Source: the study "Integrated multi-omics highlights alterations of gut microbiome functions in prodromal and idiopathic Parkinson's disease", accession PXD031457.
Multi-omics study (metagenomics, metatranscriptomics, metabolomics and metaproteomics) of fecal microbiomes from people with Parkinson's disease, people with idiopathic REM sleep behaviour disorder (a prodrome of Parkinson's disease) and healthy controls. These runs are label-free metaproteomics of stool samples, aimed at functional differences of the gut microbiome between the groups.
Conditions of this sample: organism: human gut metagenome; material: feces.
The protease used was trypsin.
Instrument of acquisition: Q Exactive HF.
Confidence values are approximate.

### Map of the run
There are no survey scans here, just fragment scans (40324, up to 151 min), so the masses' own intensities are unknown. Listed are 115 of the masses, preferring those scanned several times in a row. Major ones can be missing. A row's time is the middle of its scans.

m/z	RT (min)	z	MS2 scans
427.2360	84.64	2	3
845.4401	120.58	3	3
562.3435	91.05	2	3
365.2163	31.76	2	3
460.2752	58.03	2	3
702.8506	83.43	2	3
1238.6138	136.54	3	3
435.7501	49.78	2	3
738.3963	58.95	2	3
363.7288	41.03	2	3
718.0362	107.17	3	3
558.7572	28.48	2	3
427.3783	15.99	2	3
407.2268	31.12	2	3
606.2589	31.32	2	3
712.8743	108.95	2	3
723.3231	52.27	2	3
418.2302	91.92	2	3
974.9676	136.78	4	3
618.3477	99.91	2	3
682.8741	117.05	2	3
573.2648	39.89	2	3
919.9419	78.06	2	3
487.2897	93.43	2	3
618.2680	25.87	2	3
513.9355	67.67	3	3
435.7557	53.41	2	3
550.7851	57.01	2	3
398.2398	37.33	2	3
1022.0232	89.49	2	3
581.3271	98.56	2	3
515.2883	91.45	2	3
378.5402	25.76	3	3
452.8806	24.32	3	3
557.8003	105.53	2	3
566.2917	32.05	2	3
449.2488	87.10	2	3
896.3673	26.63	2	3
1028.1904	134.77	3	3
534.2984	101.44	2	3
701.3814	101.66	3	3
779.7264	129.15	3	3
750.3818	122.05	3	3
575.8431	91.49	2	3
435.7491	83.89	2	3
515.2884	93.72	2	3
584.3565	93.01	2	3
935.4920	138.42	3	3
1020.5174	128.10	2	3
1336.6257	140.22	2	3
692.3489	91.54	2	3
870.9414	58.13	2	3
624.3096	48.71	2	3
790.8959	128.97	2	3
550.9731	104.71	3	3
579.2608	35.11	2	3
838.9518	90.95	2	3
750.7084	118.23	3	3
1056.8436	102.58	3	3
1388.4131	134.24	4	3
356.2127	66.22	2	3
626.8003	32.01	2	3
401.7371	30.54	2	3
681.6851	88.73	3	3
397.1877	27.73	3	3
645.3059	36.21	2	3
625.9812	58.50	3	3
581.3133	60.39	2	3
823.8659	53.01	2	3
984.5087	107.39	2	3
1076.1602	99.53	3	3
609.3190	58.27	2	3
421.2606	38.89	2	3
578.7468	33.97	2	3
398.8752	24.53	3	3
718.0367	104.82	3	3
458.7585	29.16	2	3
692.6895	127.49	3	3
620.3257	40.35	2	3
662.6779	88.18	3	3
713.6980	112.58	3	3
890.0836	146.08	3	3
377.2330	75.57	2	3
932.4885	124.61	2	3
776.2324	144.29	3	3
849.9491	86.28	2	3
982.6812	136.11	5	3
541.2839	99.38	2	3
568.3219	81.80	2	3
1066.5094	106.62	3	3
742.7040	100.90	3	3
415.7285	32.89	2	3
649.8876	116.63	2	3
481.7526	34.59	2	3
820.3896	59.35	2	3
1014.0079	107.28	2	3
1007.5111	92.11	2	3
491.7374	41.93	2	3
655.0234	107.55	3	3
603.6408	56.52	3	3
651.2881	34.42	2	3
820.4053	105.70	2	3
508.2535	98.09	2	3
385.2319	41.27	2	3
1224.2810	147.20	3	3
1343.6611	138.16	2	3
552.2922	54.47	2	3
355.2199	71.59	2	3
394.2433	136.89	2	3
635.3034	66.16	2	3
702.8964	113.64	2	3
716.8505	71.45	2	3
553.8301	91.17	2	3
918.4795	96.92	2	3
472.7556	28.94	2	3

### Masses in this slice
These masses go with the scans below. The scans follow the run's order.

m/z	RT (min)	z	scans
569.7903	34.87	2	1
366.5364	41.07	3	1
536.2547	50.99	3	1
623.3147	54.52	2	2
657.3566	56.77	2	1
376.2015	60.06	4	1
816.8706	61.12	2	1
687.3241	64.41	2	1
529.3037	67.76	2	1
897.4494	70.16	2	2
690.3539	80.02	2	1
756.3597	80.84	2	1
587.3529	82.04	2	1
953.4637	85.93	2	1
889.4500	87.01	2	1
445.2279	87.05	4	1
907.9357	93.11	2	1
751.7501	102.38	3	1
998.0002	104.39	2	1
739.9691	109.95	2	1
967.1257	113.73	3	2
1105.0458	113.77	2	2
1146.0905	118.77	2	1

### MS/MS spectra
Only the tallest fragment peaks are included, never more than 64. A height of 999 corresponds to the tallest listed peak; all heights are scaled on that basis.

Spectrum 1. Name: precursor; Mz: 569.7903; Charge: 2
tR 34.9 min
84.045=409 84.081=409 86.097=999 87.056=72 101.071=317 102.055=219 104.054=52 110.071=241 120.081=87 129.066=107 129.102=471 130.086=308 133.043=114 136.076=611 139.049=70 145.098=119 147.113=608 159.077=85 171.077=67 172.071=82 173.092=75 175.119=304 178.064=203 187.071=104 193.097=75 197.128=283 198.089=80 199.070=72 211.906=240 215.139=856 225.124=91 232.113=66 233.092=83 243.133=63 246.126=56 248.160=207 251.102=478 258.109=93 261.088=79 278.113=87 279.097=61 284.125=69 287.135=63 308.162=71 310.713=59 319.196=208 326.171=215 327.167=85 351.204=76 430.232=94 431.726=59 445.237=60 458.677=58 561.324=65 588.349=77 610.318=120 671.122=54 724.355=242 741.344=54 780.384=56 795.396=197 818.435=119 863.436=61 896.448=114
Suggested sequence: ELTANYQATK (0.99)
Explained peaks: 86.097 Imm-L/I; 215.139 a_2; 136.076 Imm-Y; 147.113 y_1; 129.102 y_1-H2O; 84.081 Imm-K-NH3; 84.045 Imm-E-H2O; 101.071 Imm-Q; 130.086 y_1-NH3; 724.355 y_6; 102.055 a_1; 326.171 b_3-H2O; 319.196 y_3; 248.160 y_2; 795.396 y_7; 610.318 y_5; 145.098 internal TA-CO; 896.448 y_8; 430.232 y_4-NH3; 225.124 b_2-H2O; 278.113 internal NY; 173.092 internal TA; 87.056 Imm-N; 243.133 b_2; 287.135 internal TAN

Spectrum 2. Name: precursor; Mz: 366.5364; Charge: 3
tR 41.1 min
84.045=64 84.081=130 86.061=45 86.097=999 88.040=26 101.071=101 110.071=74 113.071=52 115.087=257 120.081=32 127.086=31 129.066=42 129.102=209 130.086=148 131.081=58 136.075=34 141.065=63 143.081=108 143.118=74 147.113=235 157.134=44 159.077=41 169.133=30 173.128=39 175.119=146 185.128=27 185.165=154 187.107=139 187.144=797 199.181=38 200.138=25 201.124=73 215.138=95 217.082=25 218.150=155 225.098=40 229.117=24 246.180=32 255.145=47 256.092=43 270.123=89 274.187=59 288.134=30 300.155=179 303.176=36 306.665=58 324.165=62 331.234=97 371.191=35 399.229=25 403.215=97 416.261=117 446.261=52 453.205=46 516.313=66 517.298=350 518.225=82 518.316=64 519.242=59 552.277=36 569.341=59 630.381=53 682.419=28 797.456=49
Suggested sequence: AAGTDLSHVVK (0.99)
Explained peaks: 86.097 Imm-L/I; 115.087 a_2; 147.113 y_1; 129.102 y_1-H2O; 130.086 y_1-NH3; 84.081 Imm-K-NH3; 143.081 b_2; 110.071 Imm-H; 324.165 internal SHV; 569.341 y_5; 797.456 y_7; 453.205 internal DLSH; 173.128 y_3 2+; 246.180 y_2; 682.419 y_6; 88.040 Imm-D; 399.229 y_7 2+

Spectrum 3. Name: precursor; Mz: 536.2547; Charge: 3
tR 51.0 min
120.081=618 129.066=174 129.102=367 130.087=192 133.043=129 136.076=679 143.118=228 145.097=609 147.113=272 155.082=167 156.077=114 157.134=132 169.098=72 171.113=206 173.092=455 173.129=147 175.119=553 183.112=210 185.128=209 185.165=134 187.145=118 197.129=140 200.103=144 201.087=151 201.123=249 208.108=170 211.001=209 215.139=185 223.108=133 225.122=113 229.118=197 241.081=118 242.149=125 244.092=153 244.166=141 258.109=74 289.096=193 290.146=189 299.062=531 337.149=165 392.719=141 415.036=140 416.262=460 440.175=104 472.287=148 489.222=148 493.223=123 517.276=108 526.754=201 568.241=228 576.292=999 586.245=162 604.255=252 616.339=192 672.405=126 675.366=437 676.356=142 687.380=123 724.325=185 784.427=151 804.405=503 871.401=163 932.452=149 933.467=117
Suggested sequence: TATSDQAQEVC(cam)GAIR (0.99)
Explained peaks: 576.292 y_5; 145.097 a_2; 175.119 y_1; 804.405 y_7; 416.262 y_4; 173.092 b_2; 675.366 y_6; 604.255 b_6; 289.096 internal C(cam)GA; 155.082 b_2-H2O; 586.245 b_6-H2O; 133.043 Imm-C(cam); 242.149 internal GAI

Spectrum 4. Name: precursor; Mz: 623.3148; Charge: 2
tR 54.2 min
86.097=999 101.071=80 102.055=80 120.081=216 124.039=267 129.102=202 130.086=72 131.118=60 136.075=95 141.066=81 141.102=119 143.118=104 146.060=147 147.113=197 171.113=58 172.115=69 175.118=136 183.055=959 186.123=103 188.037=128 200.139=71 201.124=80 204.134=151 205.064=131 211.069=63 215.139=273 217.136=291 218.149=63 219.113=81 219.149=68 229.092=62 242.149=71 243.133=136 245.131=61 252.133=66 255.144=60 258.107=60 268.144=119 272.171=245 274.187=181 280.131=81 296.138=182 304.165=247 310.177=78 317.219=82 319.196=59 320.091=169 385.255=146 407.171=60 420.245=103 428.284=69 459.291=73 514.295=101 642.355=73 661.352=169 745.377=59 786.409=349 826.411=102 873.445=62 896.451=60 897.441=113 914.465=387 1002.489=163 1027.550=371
Suggested sequence: unknown

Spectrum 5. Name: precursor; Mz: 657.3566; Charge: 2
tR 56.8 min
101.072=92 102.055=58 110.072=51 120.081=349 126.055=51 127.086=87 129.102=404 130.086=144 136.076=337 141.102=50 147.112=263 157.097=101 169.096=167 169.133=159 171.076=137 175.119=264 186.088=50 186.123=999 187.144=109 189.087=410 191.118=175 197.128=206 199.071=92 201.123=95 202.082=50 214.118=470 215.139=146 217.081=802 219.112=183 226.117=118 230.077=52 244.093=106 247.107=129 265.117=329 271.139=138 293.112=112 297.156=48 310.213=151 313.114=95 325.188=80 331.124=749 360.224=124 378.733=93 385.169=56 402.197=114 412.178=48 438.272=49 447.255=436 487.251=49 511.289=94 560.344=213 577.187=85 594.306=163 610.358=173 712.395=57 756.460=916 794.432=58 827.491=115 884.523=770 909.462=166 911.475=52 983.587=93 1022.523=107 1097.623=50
Suggested sequence: SENVGAPVISNVK (0.99)
Explained peaks: 186.123 internal NV-CO; 756.460 y_7; 217.081 b_2; 884.523 y_9; 331.124 b_3; 214.118 internal NV; 447.255 y_4; 189.087 a_2; 129.102 y_1-H2O; 147.112 y_1; 560.344 y_5; 197.128 internal PV; 610.358 internal PVISNV; 169.096 internal AP; 169.133 internal PV-CO; 310.213 internal PVI; 130.086 y_1-NH3; 271.139 internal NVG; 360.224 y_3; 226.117 internal GAP; 827.491 y_8; 244.093 internal EN; 157.097 internal VG; 313.114 b_3-H2O; 201.123 internal IS; 511.289 internal PVISN; 983.587 y_10; 378.733 y_7 2+; 199.071 b_2-H2O; 325.188 internal VGAP; 102.055 Imm-E; 1097.623 y_11; 141.102 internal AP-CO; 202.082 internal SN; 412.178 b_4-H2O

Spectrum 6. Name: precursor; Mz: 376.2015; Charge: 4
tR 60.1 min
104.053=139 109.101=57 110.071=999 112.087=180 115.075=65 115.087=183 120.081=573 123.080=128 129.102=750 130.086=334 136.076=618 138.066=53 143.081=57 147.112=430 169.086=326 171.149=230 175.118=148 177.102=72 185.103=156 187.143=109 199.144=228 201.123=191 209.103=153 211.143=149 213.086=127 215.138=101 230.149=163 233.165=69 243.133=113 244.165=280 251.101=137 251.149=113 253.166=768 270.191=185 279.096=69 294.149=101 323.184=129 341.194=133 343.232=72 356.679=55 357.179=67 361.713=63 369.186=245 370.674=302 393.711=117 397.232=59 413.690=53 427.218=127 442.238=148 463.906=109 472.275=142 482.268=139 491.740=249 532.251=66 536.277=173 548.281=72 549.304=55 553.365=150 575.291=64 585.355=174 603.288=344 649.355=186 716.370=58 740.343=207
Suggested sequence: IRPDYAHIELM(ox)K (0.99)
Explained peaks: 110.071 Imm-H; 253.166 b_2-NH3; 129.102 y_1-H2O; 136.076 Imm-Y; 147.112 y_1; 130.086 y_1-NH3; 369.186 internal RPD; 649.355 y_5; 270.191 b_2; 112.087 Imm-R-NH3; 585.355 y_5-CH4SO; 536.277 y_4; 230.149 y_2-CH4SO; 175.118 b_3-H2O 2+; 472.275 y_4-CH4SO; 482.268 b_4; 104.053 Imm-M; 427.218 b_7 2+; 393.711 y_6 2+; 294.149 y_2; 548.281 b_9 2+; 343.232 y_3-CH4SO; 532.251 internal RPDY; 361.713 y_6-CH4SO 2+; 716.370 b_6

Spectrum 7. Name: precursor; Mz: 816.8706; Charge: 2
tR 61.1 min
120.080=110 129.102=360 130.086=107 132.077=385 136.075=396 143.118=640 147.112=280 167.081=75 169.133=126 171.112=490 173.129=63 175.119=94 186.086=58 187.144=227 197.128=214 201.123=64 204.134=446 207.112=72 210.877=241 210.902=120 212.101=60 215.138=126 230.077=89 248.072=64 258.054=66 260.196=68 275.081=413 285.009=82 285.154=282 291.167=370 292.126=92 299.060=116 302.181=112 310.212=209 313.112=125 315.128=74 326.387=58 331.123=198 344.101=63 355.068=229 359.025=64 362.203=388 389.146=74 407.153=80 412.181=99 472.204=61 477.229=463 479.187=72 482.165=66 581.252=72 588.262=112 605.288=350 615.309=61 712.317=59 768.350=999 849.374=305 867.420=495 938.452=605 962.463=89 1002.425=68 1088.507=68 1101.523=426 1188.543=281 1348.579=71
Suggested sequence: GLNC(cam)SYAVYQDASGK (0.99)
Explained peaks: 768.350 y_7; 143.118 a_2; 938.452 y_9; 867.420 y_8; 171.112 b_2; 477.229 y_5; 204.134 y_2; 1101.523 y_10; 275.081 internal NC(cam); 136.075 Imm-Y; 362.203 y_4; 291.167 y_3; 129.102 y_1-H2O; 605.288 y_6; 285.154 b_3; 1188.543 y_11; 147.112 y_1; 331.123 internal DASG; 588.262 y_6-NH3; 130.086 y_1-NH3; 292.126 internal YQ; 407.153 internal YQD; 315.128 internal QDA; 1348.579 y_12; 482.165 internal C(cam)SYA; 248.072 internal C(cam)S

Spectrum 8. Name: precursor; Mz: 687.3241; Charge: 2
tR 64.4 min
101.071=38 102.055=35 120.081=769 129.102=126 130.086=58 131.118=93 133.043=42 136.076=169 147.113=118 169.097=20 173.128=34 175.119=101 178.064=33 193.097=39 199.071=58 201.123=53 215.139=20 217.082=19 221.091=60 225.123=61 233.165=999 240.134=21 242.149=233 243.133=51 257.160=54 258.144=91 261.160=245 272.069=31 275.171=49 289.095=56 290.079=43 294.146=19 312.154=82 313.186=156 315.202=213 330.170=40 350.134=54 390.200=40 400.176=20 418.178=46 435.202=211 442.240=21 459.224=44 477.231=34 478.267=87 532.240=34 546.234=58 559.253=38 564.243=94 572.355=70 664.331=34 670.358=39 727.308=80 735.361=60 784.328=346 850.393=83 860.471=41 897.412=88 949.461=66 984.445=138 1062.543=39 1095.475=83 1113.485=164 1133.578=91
Suggested sequence: FIESLGYEC(cam)QK (0.99)
Explained peaks: 233.165 a_2; 120.081 Imm-F; 784.328 y_6; 261.160 b_2; 435.202 y_3; 136.076 Imm-Y; 1113.485 y_9; 984.445 y_8; 129.102 y_1-H2O; 147.113 y_1; 564.243 y_4; 258.144 y_2-NH3; 897.412 y_7; 1095.475 y_9-H2O; 312.154 internal IES-H2O; 727.308 y_5; 225.123 internal IE-H2O; 221.091 internal GY; 546.234 y_4-H2O; 130.086 y_1-NH3; 199.071 internal ES-H2O; 289.095 internal C(cam)Q; 257.160 y_2-H2O; 350.134 internal GYE; 201.123 internal SL; 243.133 internal IE; 275.171 y_2; 418.178 y_3-NH3; 459.224 b_4-H2O; 290.079 internal EC(cam); 133.043 Imm-C(cam); 330.170 internal IES; 390.200 b_3; 193.097 internal GY-CO; 101.071 Imm-Q; 102.055 Imm-E; 477.231 b_4; 173.128 internal SL-CO; 272.069 internal EC(cam)-H2O; 215.139 internal IE-CO; 217.082 internal ES
Probable co-eluting peptide: IQALVDAGEYPAK, 2+, precursor 687.87. Ions: 242.149 b_2; 313.186 b_3; 315.202 y_3; 478.267 y_4; 664.331 y_6; 735.361 y_7; 850.393 y_8; 949.461 y_9; 1062.543 y_10; 1133.578 y_11

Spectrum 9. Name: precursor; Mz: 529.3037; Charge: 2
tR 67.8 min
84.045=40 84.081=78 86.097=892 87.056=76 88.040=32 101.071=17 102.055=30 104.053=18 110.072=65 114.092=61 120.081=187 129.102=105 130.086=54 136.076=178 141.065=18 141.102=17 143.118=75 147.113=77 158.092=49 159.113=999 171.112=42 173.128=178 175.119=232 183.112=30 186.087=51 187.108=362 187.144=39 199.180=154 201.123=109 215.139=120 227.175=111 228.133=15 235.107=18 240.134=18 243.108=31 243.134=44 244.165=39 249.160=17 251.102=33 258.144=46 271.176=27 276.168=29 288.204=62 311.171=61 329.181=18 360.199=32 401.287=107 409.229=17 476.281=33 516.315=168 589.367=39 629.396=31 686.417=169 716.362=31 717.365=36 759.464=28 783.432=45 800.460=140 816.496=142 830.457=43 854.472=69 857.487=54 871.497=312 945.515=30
Suggested sequence: SVANGIN(deam)IIR (0.99)
Explained peaks: 159.113 a_2; 86.097 Imm-L/I; 187.108 b_2; 871.497 y_8; 175.119 y_1; 686.417 y_6; 516.315 y_4; 199.180 internal II-CO; 800.460 y_7; 227.175 internal II; 401.287 y_3; 87.056 Imm-N; 143.118 internal VA-CO; 854.472 y_8-NH3; 288.204 y_2; 186.087 internal AN; 158.092 y_1-NH3; 258.144 b_3; 783.432 y_7-NH3; 171.112 internal VA; 243.108 internal ANG; 629.396 y_5; 271.176 y_2-NH3; 240.134 b_3-H2O

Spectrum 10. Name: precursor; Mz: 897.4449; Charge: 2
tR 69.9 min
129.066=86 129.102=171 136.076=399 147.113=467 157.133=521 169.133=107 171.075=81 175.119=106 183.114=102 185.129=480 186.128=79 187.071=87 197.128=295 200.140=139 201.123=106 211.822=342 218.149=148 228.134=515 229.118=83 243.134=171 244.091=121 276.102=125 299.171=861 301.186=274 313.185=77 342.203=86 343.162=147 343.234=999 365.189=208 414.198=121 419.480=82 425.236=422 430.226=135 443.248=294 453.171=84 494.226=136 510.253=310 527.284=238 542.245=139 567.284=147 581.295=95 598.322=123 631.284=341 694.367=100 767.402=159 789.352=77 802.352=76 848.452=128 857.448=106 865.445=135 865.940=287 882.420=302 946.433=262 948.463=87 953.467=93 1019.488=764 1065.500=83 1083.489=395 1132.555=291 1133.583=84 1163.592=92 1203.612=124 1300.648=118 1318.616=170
Suggested sequence: ALNLDAIHDTVHEM(ox)AK (0.99)
Explained peaks: 299.171 b_3; 1019.488 y_9-CH4SO; 157.133 a_2; 185.129 b_2; 147.113 y_1; 1083.489 y_9; 631.284 y_5; 510.253 b_5-NH3; 882.420 y_8-CH4SO; 301.186 y_3-CH4SO; 946.433 y_8; 527.284 b_5; 365.189 y_3; 129.102 y_1-H2O; 767.402 y_7-CH4SO; 218.149 y_2; 567.284 y_5-CH4SO; 343.162 internal NLD; 200.140 y_2-H2O; 542.245 y_9 2+; 494.226 y_4; 865.445 p-CH4SO 2+; 430.226 y_4-CH4SO; 848.452 b_8; 1203.612 y_11-CH4SO; 598.322 b_6; 414.198 internal NLDA; 1300.648 b_12; 201.123 y_2-NH3; 694.367 b_7-NH3; 581.295 b_6-NH3; 1163.592 b_11; 186.128 b_2 13C

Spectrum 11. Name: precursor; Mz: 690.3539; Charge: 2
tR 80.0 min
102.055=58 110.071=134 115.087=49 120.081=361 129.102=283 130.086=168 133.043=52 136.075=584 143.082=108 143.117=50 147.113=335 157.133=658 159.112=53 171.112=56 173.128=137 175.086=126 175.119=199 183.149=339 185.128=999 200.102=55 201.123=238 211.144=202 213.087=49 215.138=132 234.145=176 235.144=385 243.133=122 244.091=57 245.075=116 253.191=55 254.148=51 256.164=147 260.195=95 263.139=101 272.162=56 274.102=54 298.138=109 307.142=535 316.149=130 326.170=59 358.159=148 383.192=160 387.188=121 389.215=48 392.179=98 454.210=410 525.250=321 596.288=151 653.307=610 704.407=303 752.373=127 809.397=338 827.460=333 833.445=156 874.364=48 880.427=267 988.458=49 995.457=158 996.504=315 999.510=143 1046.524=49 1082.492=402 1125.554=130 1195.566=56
Suggested sequence: LAISDAGVGAAFC(cam)K (0.99)
Explained peaks: 185.128 b_2; 157.133 a_2; 653.307 y_6; 307.142 y_2; 454.210 y_3; 1082.492 y_11; 120.081 Imm-F; 809.397 y_8; 147.113 y_1; 525.250 y_4; 129.102 y_1-H2O; 880.427 y_9; 201.123 internal IS; 130.086 y_1-NH3; 995.457 y_10; 596.288 y_5; 173.128 internal IS-CO; 316.149 internal ISD; 752.373 y_7; 387.188 internal AISD; 298.138 internal ISD-H2O; 143.082 internal AA; 244.091 internal DAG; 1195.566 y_12; 272.162 internal AIS; 200.102 internal GAA; 274.102 internal SDA; 133.043 Imm-C(cam); 254.148 internal AIS-H2O; 115.087 internal AA-CO

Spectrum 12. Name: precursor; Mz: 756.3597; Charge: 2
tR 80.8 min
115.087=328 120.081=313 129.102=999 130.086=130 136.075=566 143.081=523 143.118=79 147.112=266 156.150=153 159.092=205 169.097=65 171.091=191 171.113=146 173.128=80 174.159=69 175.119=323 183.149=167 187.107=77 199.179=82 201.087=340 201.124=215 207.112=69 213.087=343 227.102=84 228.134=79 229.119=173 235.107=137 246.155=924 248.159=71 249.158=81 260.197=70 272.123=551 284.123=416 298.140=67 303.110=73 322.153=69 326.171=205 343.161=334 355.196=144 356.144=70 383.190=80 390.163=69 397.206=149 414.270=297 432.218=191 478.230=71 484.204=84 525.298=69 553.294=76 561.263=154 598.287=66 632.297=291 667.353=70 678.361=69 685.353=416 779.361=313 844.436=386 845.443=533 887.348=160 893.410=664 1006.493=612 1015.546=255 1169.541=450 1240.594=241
Suggested sequence: AAEAYLNFAEADAR (0.99)
Explained peaks: 246.155 y_2; 893.410 y_8; 1006.493 y_9; 136.075 Imm-Y; 272.123 b_3; 143.081 b_2; 201.087 internal AE; 343.161 b_4; 115.087 a_2; 175.119 y_1; 779.361 y_7; 120.081 Imm-F; 632.297 y_6; 1240.594 y_11; 432.218 y_4; 561.263 y_5; 235.107 internal AY; 228.134 internal LN; 207.112 internal AY-CO
Probable co-eluting peptide: LPDAVGIPEEQLTK, 2+, precursor 755.41. Ions: 147.112 y_1; 248.159 y_2; 326.171 b_3; 397.206 b_4; 553.294 b_6; 844.436 y_7

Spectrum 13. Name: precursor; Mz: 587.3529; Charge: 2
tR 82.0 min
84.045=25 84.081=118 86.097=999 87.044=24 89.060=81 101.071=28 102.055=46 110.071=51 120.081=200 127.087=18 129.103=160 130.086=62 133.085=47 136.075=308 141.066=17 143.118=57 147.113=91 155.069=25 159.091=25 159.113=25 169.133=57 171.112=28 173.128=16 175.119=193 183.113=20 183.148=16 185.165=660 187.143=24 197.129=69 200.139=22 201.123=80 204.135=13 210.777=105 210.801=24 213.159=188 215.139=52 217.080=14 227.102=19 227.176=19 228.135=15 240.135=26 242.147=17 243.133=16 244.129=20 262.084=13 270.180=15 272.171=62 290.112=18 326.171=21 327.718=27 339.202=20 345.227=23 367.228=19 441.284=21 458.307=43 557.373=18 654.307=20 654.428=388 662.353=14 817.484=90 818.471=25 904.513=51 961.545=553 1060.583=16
Suggested sequence: LVGSYPVIGIR (0.99)
Explained peaks: 86.097 Imm-L/I; 185.165 a_2; 961.545 y_9; 654.428 y_6; 136.075 Imm-Y; 175.119 y_1; 213.159 b_2; 817.484 y_7; 197.129 internal PV; 169.133 internal PV-CO; 143.118 internal IG-CO; 904.513 y_8; 458.307 y_4; 171.112 internal IG; 327.718 y_6 2+; 345.227 y_3; 441.284 y_4-NH3; 244.129 internal VGS; 339.202 b_4-H2O; 367.228 internal PVIG; 557.373 y_5; 270.180 b_3

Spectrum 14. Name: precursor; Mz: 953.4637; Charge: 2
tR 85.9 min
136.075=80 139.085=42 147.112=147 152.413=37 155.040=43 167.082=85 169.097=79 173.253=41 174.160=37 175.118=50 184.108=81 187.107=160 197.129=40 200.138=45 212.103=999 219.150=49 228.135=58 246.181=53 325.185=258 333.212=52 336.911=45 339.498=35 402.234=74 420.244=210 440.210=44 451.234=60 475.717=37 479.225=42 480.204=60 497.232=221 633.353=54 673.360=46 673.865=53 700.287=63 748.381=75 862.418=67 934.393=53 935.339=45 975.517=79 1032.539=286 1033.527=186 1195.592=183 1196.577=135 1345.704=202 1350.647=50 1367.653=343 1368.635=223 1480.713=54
Suggested sequence: DVPNLGDYGLNDNVSSVK (0.99)
Explained peaks: 1367.653 y_13; 1032.539 y_10; 325.185 internal PNL; 1368.635 y_13 13C; 497.232 internal PNLGD; 420.244 y_4; 1033.527 y_10 13C; 1195.592 y_11; 187.107 a_2; 147.112 y_1; 1196.577 y_11 13C; 136.075 Imm-Y; 975.517 y_9; 748.381 y_7; 402.234 y_4-H2O; 862.418 y_8; 1480.713 y_14; 633.353 y_6; 246.181 y_2; 333.212 y_3

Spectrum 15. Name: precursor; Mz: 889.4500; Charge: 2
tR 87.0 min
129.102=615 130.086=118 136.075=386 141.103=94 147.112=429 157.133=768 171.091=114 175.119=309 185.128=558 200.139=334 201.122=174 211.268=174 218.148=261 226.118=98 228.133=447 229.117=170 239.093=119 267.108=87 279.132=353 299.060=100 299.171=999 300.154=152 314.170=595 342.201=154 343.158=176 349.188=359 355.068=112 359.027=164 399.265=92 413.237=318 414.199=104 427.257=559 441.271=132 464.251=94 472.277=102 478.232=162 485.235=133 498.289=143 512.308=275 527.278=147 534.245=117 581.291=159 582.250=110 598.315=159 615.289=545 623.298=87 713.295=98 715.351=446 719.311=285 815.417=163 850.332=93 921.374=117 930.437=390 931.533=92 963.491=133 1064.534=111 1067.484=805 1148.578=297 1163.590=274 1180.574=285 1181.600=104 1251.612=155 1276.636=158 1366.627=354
Against scan 10, the neutral mass is about 15.99 Da lighter. Recurring here: that scan's b_2, b_3, b_5, b_6, b_11, y_1 and y_2. Moved by the same mass, divided by the ion's charge: scan 10's y_4 to 478.232, y_5 to 615.289, y_8 to 930.437, y_9 to 1067.484, y_9 2+ to 534.245.
Suggested sequence: ALNLDAIHDTVHEMAK (0.99)
Explained peaks: 299.171 b_3; 1067.484 y_9; 157.133 a_2; 129.102 y_1-H2O; 185.128 b_2; 615.289 y_5; 228.133 internal LN; 715.351 b_13 2+; 147.112 y_1; 930.437 y_8; 349.188 y_3; 1366.627 y_12; 200.139 y_2-H2O; 413.237 internal LDAI; 1180.574 y_10; 1163.590 b_11; 218.148 y_2; 343.158 internal NLD; 201.122 y_2-NH3; 229.117 internal LD; 815.417 y_7; 478.232 y_4; 598.315 b_6; 581.291 b_6-NH3; 1251.612 y_11; 300.154 internal LDA; 527.278 b_5; 963.491 b_9; 130.086 y_1-NH3; 534.245 y_9 2+; 1064.534 b_10; 414.199 internal NLDA; 267.108 internal HE

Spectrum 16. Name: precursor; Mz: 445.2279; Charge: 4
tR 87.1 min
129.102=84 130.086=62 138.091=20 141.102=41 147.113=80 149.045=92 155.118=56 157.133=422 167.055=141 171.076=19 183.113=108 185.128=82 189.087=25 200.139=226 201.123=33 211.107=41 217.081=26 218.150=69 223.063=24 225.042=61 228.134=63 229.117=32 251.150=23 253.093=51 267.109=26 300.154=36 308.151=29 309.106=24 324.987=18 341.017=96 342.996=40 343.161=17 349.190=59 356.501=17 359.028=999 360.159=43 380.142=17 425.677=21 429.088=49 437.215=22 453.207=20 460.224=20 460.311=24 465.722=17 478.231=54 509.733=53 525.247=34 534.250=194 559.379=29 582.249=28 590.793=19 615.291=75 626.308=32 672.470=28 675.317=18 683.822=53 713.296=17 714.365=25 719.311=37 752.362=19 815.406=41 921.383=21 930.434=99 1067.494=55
The same neutral mass as scan 15, at another charge and at about the same time. Shared peaks include scan 15's y_2, y_3, y_4, y_5, y_7, y_8, y_9 and y_9 2+.
Suggested sequence: ALNLDAIHDTVHEMAK (0.99)
Explained peaks: 157.133 a_2; 200.139 y_2-H2O; 534.250 y_9 2+; 930.434 y_8; 129.102 y_1-H2O; 185.128 b_2; 147.113 y_1; 615.291 y_5; 218.150 y_2; 130.086 y_1-NH3; 349.190 y_3; 1067.494 y_9; 478.231 y_4; 683.822 y_12 2+; 815.406 y_7; 300.154 internal LDA; 525.247 y_9-H2O 2+; 201.123 y_2-NH3; 626.308 y_11 2+; 308.151 y_5 2+; 714.365 y_6; 437.215 internal DAIH; 453.207 internal HDTV; 460.224 y_4-H2O; 590.793 y_10 2+; 675.317 y_12-NH3 2+; 465.722 y_8 2+; 343.161 internal NLD; 356.501 y_9 3+

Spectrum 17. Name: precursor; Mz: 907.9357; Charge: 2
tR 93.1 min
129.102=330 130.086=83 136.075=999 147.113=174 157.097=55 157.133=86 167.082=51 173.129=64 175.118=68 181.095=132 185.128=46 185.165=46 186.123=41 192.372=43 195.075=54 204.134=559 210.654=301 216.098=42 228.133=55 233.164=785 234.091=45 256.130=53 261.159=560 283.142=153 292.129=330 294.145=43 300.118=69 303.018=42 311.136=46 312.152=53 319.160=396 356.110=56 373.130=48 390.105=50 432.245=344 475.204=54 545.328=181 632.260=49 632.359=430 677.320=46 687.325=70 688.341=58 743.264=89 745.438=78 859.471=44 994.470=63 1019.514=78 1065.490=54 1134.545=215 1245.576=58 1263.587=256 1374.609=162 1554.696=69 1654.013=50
Suggested sequence: IFYQEDC(cam)NLSLLDGK (0.99)
Explained peaks: 136.075 Imm-Y; 233.164 a_2; 261.159 b_2; 204.134 y_2; 632.359 y_6; 319.160 y_3; 432.245 y_4; 129.102 y_1-H2O; 292.129 internal YQ; 1263.587 y_11; 1134.545 y_10; 545.328 y_5; 147.113 y_1; 1374.609 y_12-NH3; 283.142 internal FY-CO; 130.086 y_1-NH3; 1019.514 y_9; 745.438 y_7; 687.325 y_12-H2O 2+; 1554.696 y_13; 1245.576 y_11-H2O; 228.133 internal NL; 390.105 internal DC(cam)N; 373.130 internal QED; 311.136 internal FY; 186.123 y_2-H2O

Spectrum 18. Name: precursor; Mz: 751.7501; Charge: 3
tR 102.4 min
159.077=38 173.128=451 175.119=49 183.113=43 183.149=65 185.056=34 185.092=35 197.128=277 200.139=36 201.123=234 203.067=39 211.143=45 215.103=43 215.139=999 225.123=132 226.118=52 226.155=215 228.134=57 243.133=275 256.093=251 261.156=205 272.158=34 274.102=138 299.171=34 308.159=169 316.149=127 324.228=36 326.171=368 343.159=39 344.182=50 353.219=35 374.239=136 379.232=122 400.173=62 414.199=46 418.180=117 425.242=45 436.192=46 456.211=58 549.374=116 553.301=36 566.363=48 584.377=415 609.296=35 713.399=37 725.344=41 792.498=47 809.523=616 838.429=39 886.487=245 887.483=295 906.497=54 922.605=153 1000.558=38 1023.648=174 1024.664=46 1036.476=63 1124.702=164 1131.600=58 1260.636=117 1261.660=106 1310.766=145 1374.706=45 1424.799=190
Suggested sequence: EITVDSALNDATTLPKPILNK (0.99)
Explained peaks: 215.139 a_2; 809.523 y_7; 173.128 internal TV-CO; 584.377 y_5; 326.171 b_3-H2O; 243.133 b_2; 256.093 internal DSA-H2O; 201.123 internal TV; 226.155 internal PK; 261.156 y_2; 1424.799 y_13; 1023.648 y_9; 1124.702 y_10; 922.605 y_8; 1310.766 y_12; 274.102 internal DSA; 374.239 y_3; 225.123 b_2-H2O; 316.149 internal TVD; 549.374 internal PKPIL; 183.149 internal LP-CO; 228.134 internal LN; 344.182 b_3; 792.498 y_7-NH3; 1024.664 y_9 13C; 414.199 internal ALND; 211.143 internal LP; 425.242 b_4-H2O; 215.103 internal VD; 183.113 internal TV-H2O; 203.067 internal DS; 343.159 internal LND; 159.077 internal SA; 200.139 internal LN-CO; 324.228 internal PIL; 272.158 internal SAL; 299.171 internal ALN; 185.056 internal DS-H2O

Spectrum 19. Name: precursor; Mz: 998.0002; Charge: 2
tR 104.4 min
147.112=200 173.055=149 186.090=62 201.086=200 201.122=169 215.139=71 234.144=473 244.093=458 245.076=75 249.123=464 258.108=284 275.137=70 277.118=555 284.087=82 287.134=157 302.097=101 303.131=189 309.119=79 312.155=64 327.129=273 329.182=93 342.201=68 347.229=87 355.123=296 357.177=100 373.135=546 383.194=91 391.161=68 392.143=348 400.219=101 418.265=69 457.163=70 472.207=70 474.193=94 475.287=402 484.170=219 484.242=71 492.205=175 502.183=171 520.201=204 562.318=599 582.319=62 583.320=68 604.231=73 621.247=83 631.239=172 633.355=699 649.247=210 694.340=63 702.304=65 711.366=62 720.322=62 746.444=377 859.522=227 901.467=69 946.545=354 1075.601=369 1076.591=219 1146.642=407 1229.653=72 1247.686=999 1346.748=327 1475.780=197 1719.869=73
Suggested sequence: FEDGAEVTAESLLASGAISK (0.99)
Explained peaks: 1247.686 y_13; 633.355 y_7; 562.318 y_6; 277.118 b_2; 373.135 internal EDGA; 234.144 y_2; 249.123 a_2; 244.093 internal DGA; 1146.642 y_12; 475.287 y_5; 746.444 y_8; 1075.601 y_11; 946.545 y_10; 392.143 b_3; 1346.748 y_14; 258.108 internal GAE; 859.522 y_9; 1076.591 y_11 13C; 649.247 b_6; 520.201 b_5; 201.086 internal AE; 147.112 y_1; 1475.780 y_15; 492.205 a_5; 631.239 b_6-H2O; 201.122 internal VT; 287.134 internal ASGA; 173.055 internal DG; 302.097 internal EDG; 357.177 internal GAEV; 329.182 internal LASG; 347.229 y_3; 621.247 a_6; 284.087 internal EDG-H2O; 245.076 internal ED; 1229.653 y_13-H2O; 418.265 y_4

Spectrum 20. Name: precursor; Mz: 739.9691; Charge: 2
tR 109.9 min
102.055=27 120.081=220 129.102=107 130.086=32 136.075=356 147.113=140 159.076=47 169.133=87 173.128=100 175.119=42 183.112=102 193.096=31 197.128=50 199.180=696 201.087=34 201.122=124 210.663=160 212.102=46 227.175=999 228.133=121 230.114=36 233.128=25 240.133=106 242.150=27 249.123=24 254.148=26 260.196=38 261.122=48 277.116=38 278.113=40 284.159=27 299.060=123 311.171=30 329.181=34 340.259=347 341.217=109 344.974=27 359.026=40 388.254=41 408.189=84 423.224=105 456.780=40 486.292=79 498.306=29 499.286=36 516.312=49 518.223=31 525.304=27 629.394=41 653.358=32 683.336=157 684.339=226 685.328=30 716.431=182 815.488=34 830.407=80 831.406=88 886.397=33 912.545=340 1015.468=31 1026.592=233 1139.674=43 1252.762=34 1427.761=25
Suggested sequence: IILINPVSLQQLK (0.99)
Explained peaks: 227.175 b_2; 199.180 a_2; 340.259 b_3; 912.545 y_8; 1026.592 y_9; 716.431 y_6; 147.113 y_1; 201.122 internal SL; 228.133 internal IN; 341.217 internal LIN; 129.102 y_1-H2O; 183.112 internal SL-H2O; 173.128 internal SL-CO; 169.133 internal PV-CO; 197.128 internal PV; 516.312 y_4; 212.102 internal NP; 1139.674 y_10; 629.394 y_5; 388.254 y_3; 456.780 y_8 2+; 260.196 y_2; 499.286 y_4-NH3; 329.181 internal SLQ; 1252.762 y_11; 815.488 y_7; 130.086 y_1-NH3; 653.358 internal PVSLQQ; 311.171 internal NPV; 498.306 y_4-H2O; 525.304 internal PVSLQ; 284.159 internal PVS; 242.150 internal LQ

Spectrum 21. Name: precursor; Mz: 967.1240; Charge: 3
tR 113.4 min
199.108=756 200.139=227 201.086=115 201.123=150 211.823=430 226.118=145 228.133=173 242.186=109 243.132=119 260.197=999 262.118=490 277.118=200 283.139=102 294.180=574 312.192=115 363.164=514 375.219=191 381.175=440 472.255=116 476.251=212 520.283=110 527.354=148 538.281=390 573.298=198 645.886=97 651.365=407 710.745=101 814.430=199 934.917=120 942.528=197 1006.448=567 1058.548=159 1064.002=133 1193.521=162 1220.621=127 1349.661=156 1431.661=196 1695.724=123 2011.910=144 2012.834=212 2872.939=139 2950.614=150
Suggested sequence: EAPTIFNIGSTADC(cam)AEYDKYIYDLK with an M+2 precursor (0.99)
Explained peaks: 260.197 y_2; 199.108 internal PT; 294.180 internal PTI-H2O; 1006.448 y_17 2+; 262.118 internal FN; 381.175 b_4-H2O; 651.365 y_5; 538.281 y_4; 200.139 internal NI-CO; 476.251 internal TIFN; 814.430 y_6; 573.298 internal PTIFN; 942.528 y_7; 375.219 y_3; 228.133 internal NI; 1193.521 y_20 2+; 1349.661 y_10; 2011.910 y_17; 1220.621 y_9; 1695.724 y_13; 201.086 b_2; 312.192 internal PTI; 520.283 y_4-H2O; 242.186 y_2-H2O

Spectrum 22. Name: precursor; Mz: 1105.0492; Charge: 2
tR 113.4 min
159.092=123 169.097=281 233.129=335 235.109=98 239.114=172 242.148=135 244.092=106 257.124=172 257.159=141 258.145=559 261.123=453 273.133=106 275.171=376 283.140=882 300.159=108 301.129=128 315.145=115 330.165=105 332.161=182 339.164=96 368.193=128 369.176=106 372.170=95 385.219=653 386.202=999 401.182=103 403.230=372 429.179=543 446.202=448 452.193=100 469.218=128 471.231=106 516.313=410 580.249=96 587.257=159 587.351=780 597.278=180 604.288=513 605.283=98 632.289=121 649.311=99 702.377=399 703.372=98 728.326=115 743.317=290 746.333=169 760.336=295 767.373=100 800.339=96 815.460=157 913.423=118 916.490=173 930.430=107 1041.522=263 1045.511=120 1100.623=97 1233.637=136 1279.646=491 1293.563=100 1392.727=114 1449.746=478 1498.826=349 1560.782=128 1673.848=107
Suggested sequence: YPANWQGLSFETLDAIQQK (0.99)
Explained peaks: 386.202 y_3-NH3; 283.140 internal PAN; 587.351 y_5; 385.219 y_3-H2O; 258.145 y_2-NH3; 429.179 b_4-NH3; 604.288 a_5; 1279.646 y_11; 1449.746 y_13; 261.123 b_2; 446.202 b_4; 516.313 y_4; 702.377 y_6; 275.171 y_2; 403.230 y_3; 233.129 a_2; 760.336 b_6; 743.317 b_6-NH3; 169.097 internal PA; 332.161 b_3; 597.278 internal PANWQ; 916.490 y_8; 257.124 internal QQ; 815.460 y_7; 257.159 y_2-H2O; 242.148 internal IQ; 469.218 internal PANW; 301.129 internal NW; 1560.782 y_14-NH3; 159.092 Imm-W; 632.289 b_5; 913.423 b_8-NH3; 315.145 internal WQ; 1392.727 y_12; 300.159 internal LDA; 930.430 b_8; 273.133 internal NW-CO; 330.165 internal TLD; 1293.563 b_11; 605.283 a_5 13C; 703.372 y_6 13C; 235.109 internal SF; 800.339 b_7-NH3; 372.170 internal ANW

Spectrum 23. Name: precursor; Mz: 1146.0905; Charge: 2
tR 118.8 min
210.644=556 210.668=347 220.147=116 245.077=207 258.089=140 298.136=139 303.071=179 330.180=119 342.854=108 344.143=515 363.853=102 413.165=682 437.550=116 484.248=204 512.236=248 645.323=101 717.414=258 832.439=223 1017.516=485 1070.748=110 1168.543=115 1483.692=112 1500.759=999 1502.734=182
Suggested sequence: no reliable match

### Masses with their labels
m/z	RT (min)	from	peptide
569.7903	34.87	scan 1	ELTANYQATK
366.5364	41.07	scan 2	AAGTDLSHVVK
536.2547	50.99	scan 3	TATSDQAQEVC(cam)GAIR
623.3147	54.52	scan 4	not assigned
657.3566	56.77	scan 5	SENVGAPVISNVK
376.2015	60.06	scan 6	IRPDYAHIELM(ox)K
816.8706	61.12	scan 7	GLNC(cam)SYAVYQDASGK
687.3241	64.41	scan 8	FIESLGYEC(cam)QK
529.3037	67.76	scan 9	SVANGIN(deam)IIR
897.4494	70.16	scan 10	ALNLDAIHDTVHEM(ox)AK
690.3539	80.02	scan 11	LAISDAGVGAAFC(cam)K
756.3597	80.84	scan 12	AAEAYLNFAEADAR
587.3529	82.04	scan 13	LVGSYPVIGIR
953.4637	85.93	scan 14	DVPNLGDYGLNDNVSSVK
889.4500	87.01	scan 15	ALNLDAIHDTVHEMAK
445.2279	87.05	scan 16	ALNLDAIHDTVHEMAK
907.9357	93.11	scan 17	IFYQEDC(cam)NLSLLDGK
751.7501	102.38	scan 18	EITVDSALNDATTLPKPILNK
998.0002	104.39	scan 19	FEDGAEVTAESLLASGAISK
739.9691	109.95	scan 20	IILINPVSLQQLK
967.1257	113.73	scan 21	EAPTIFNIGSTADC(cam)AEYDKYIYDLK with an M+2 precursor
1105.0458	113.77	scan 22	YPANWQGLSFETLDAIQQK
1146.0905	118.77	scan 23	not assigned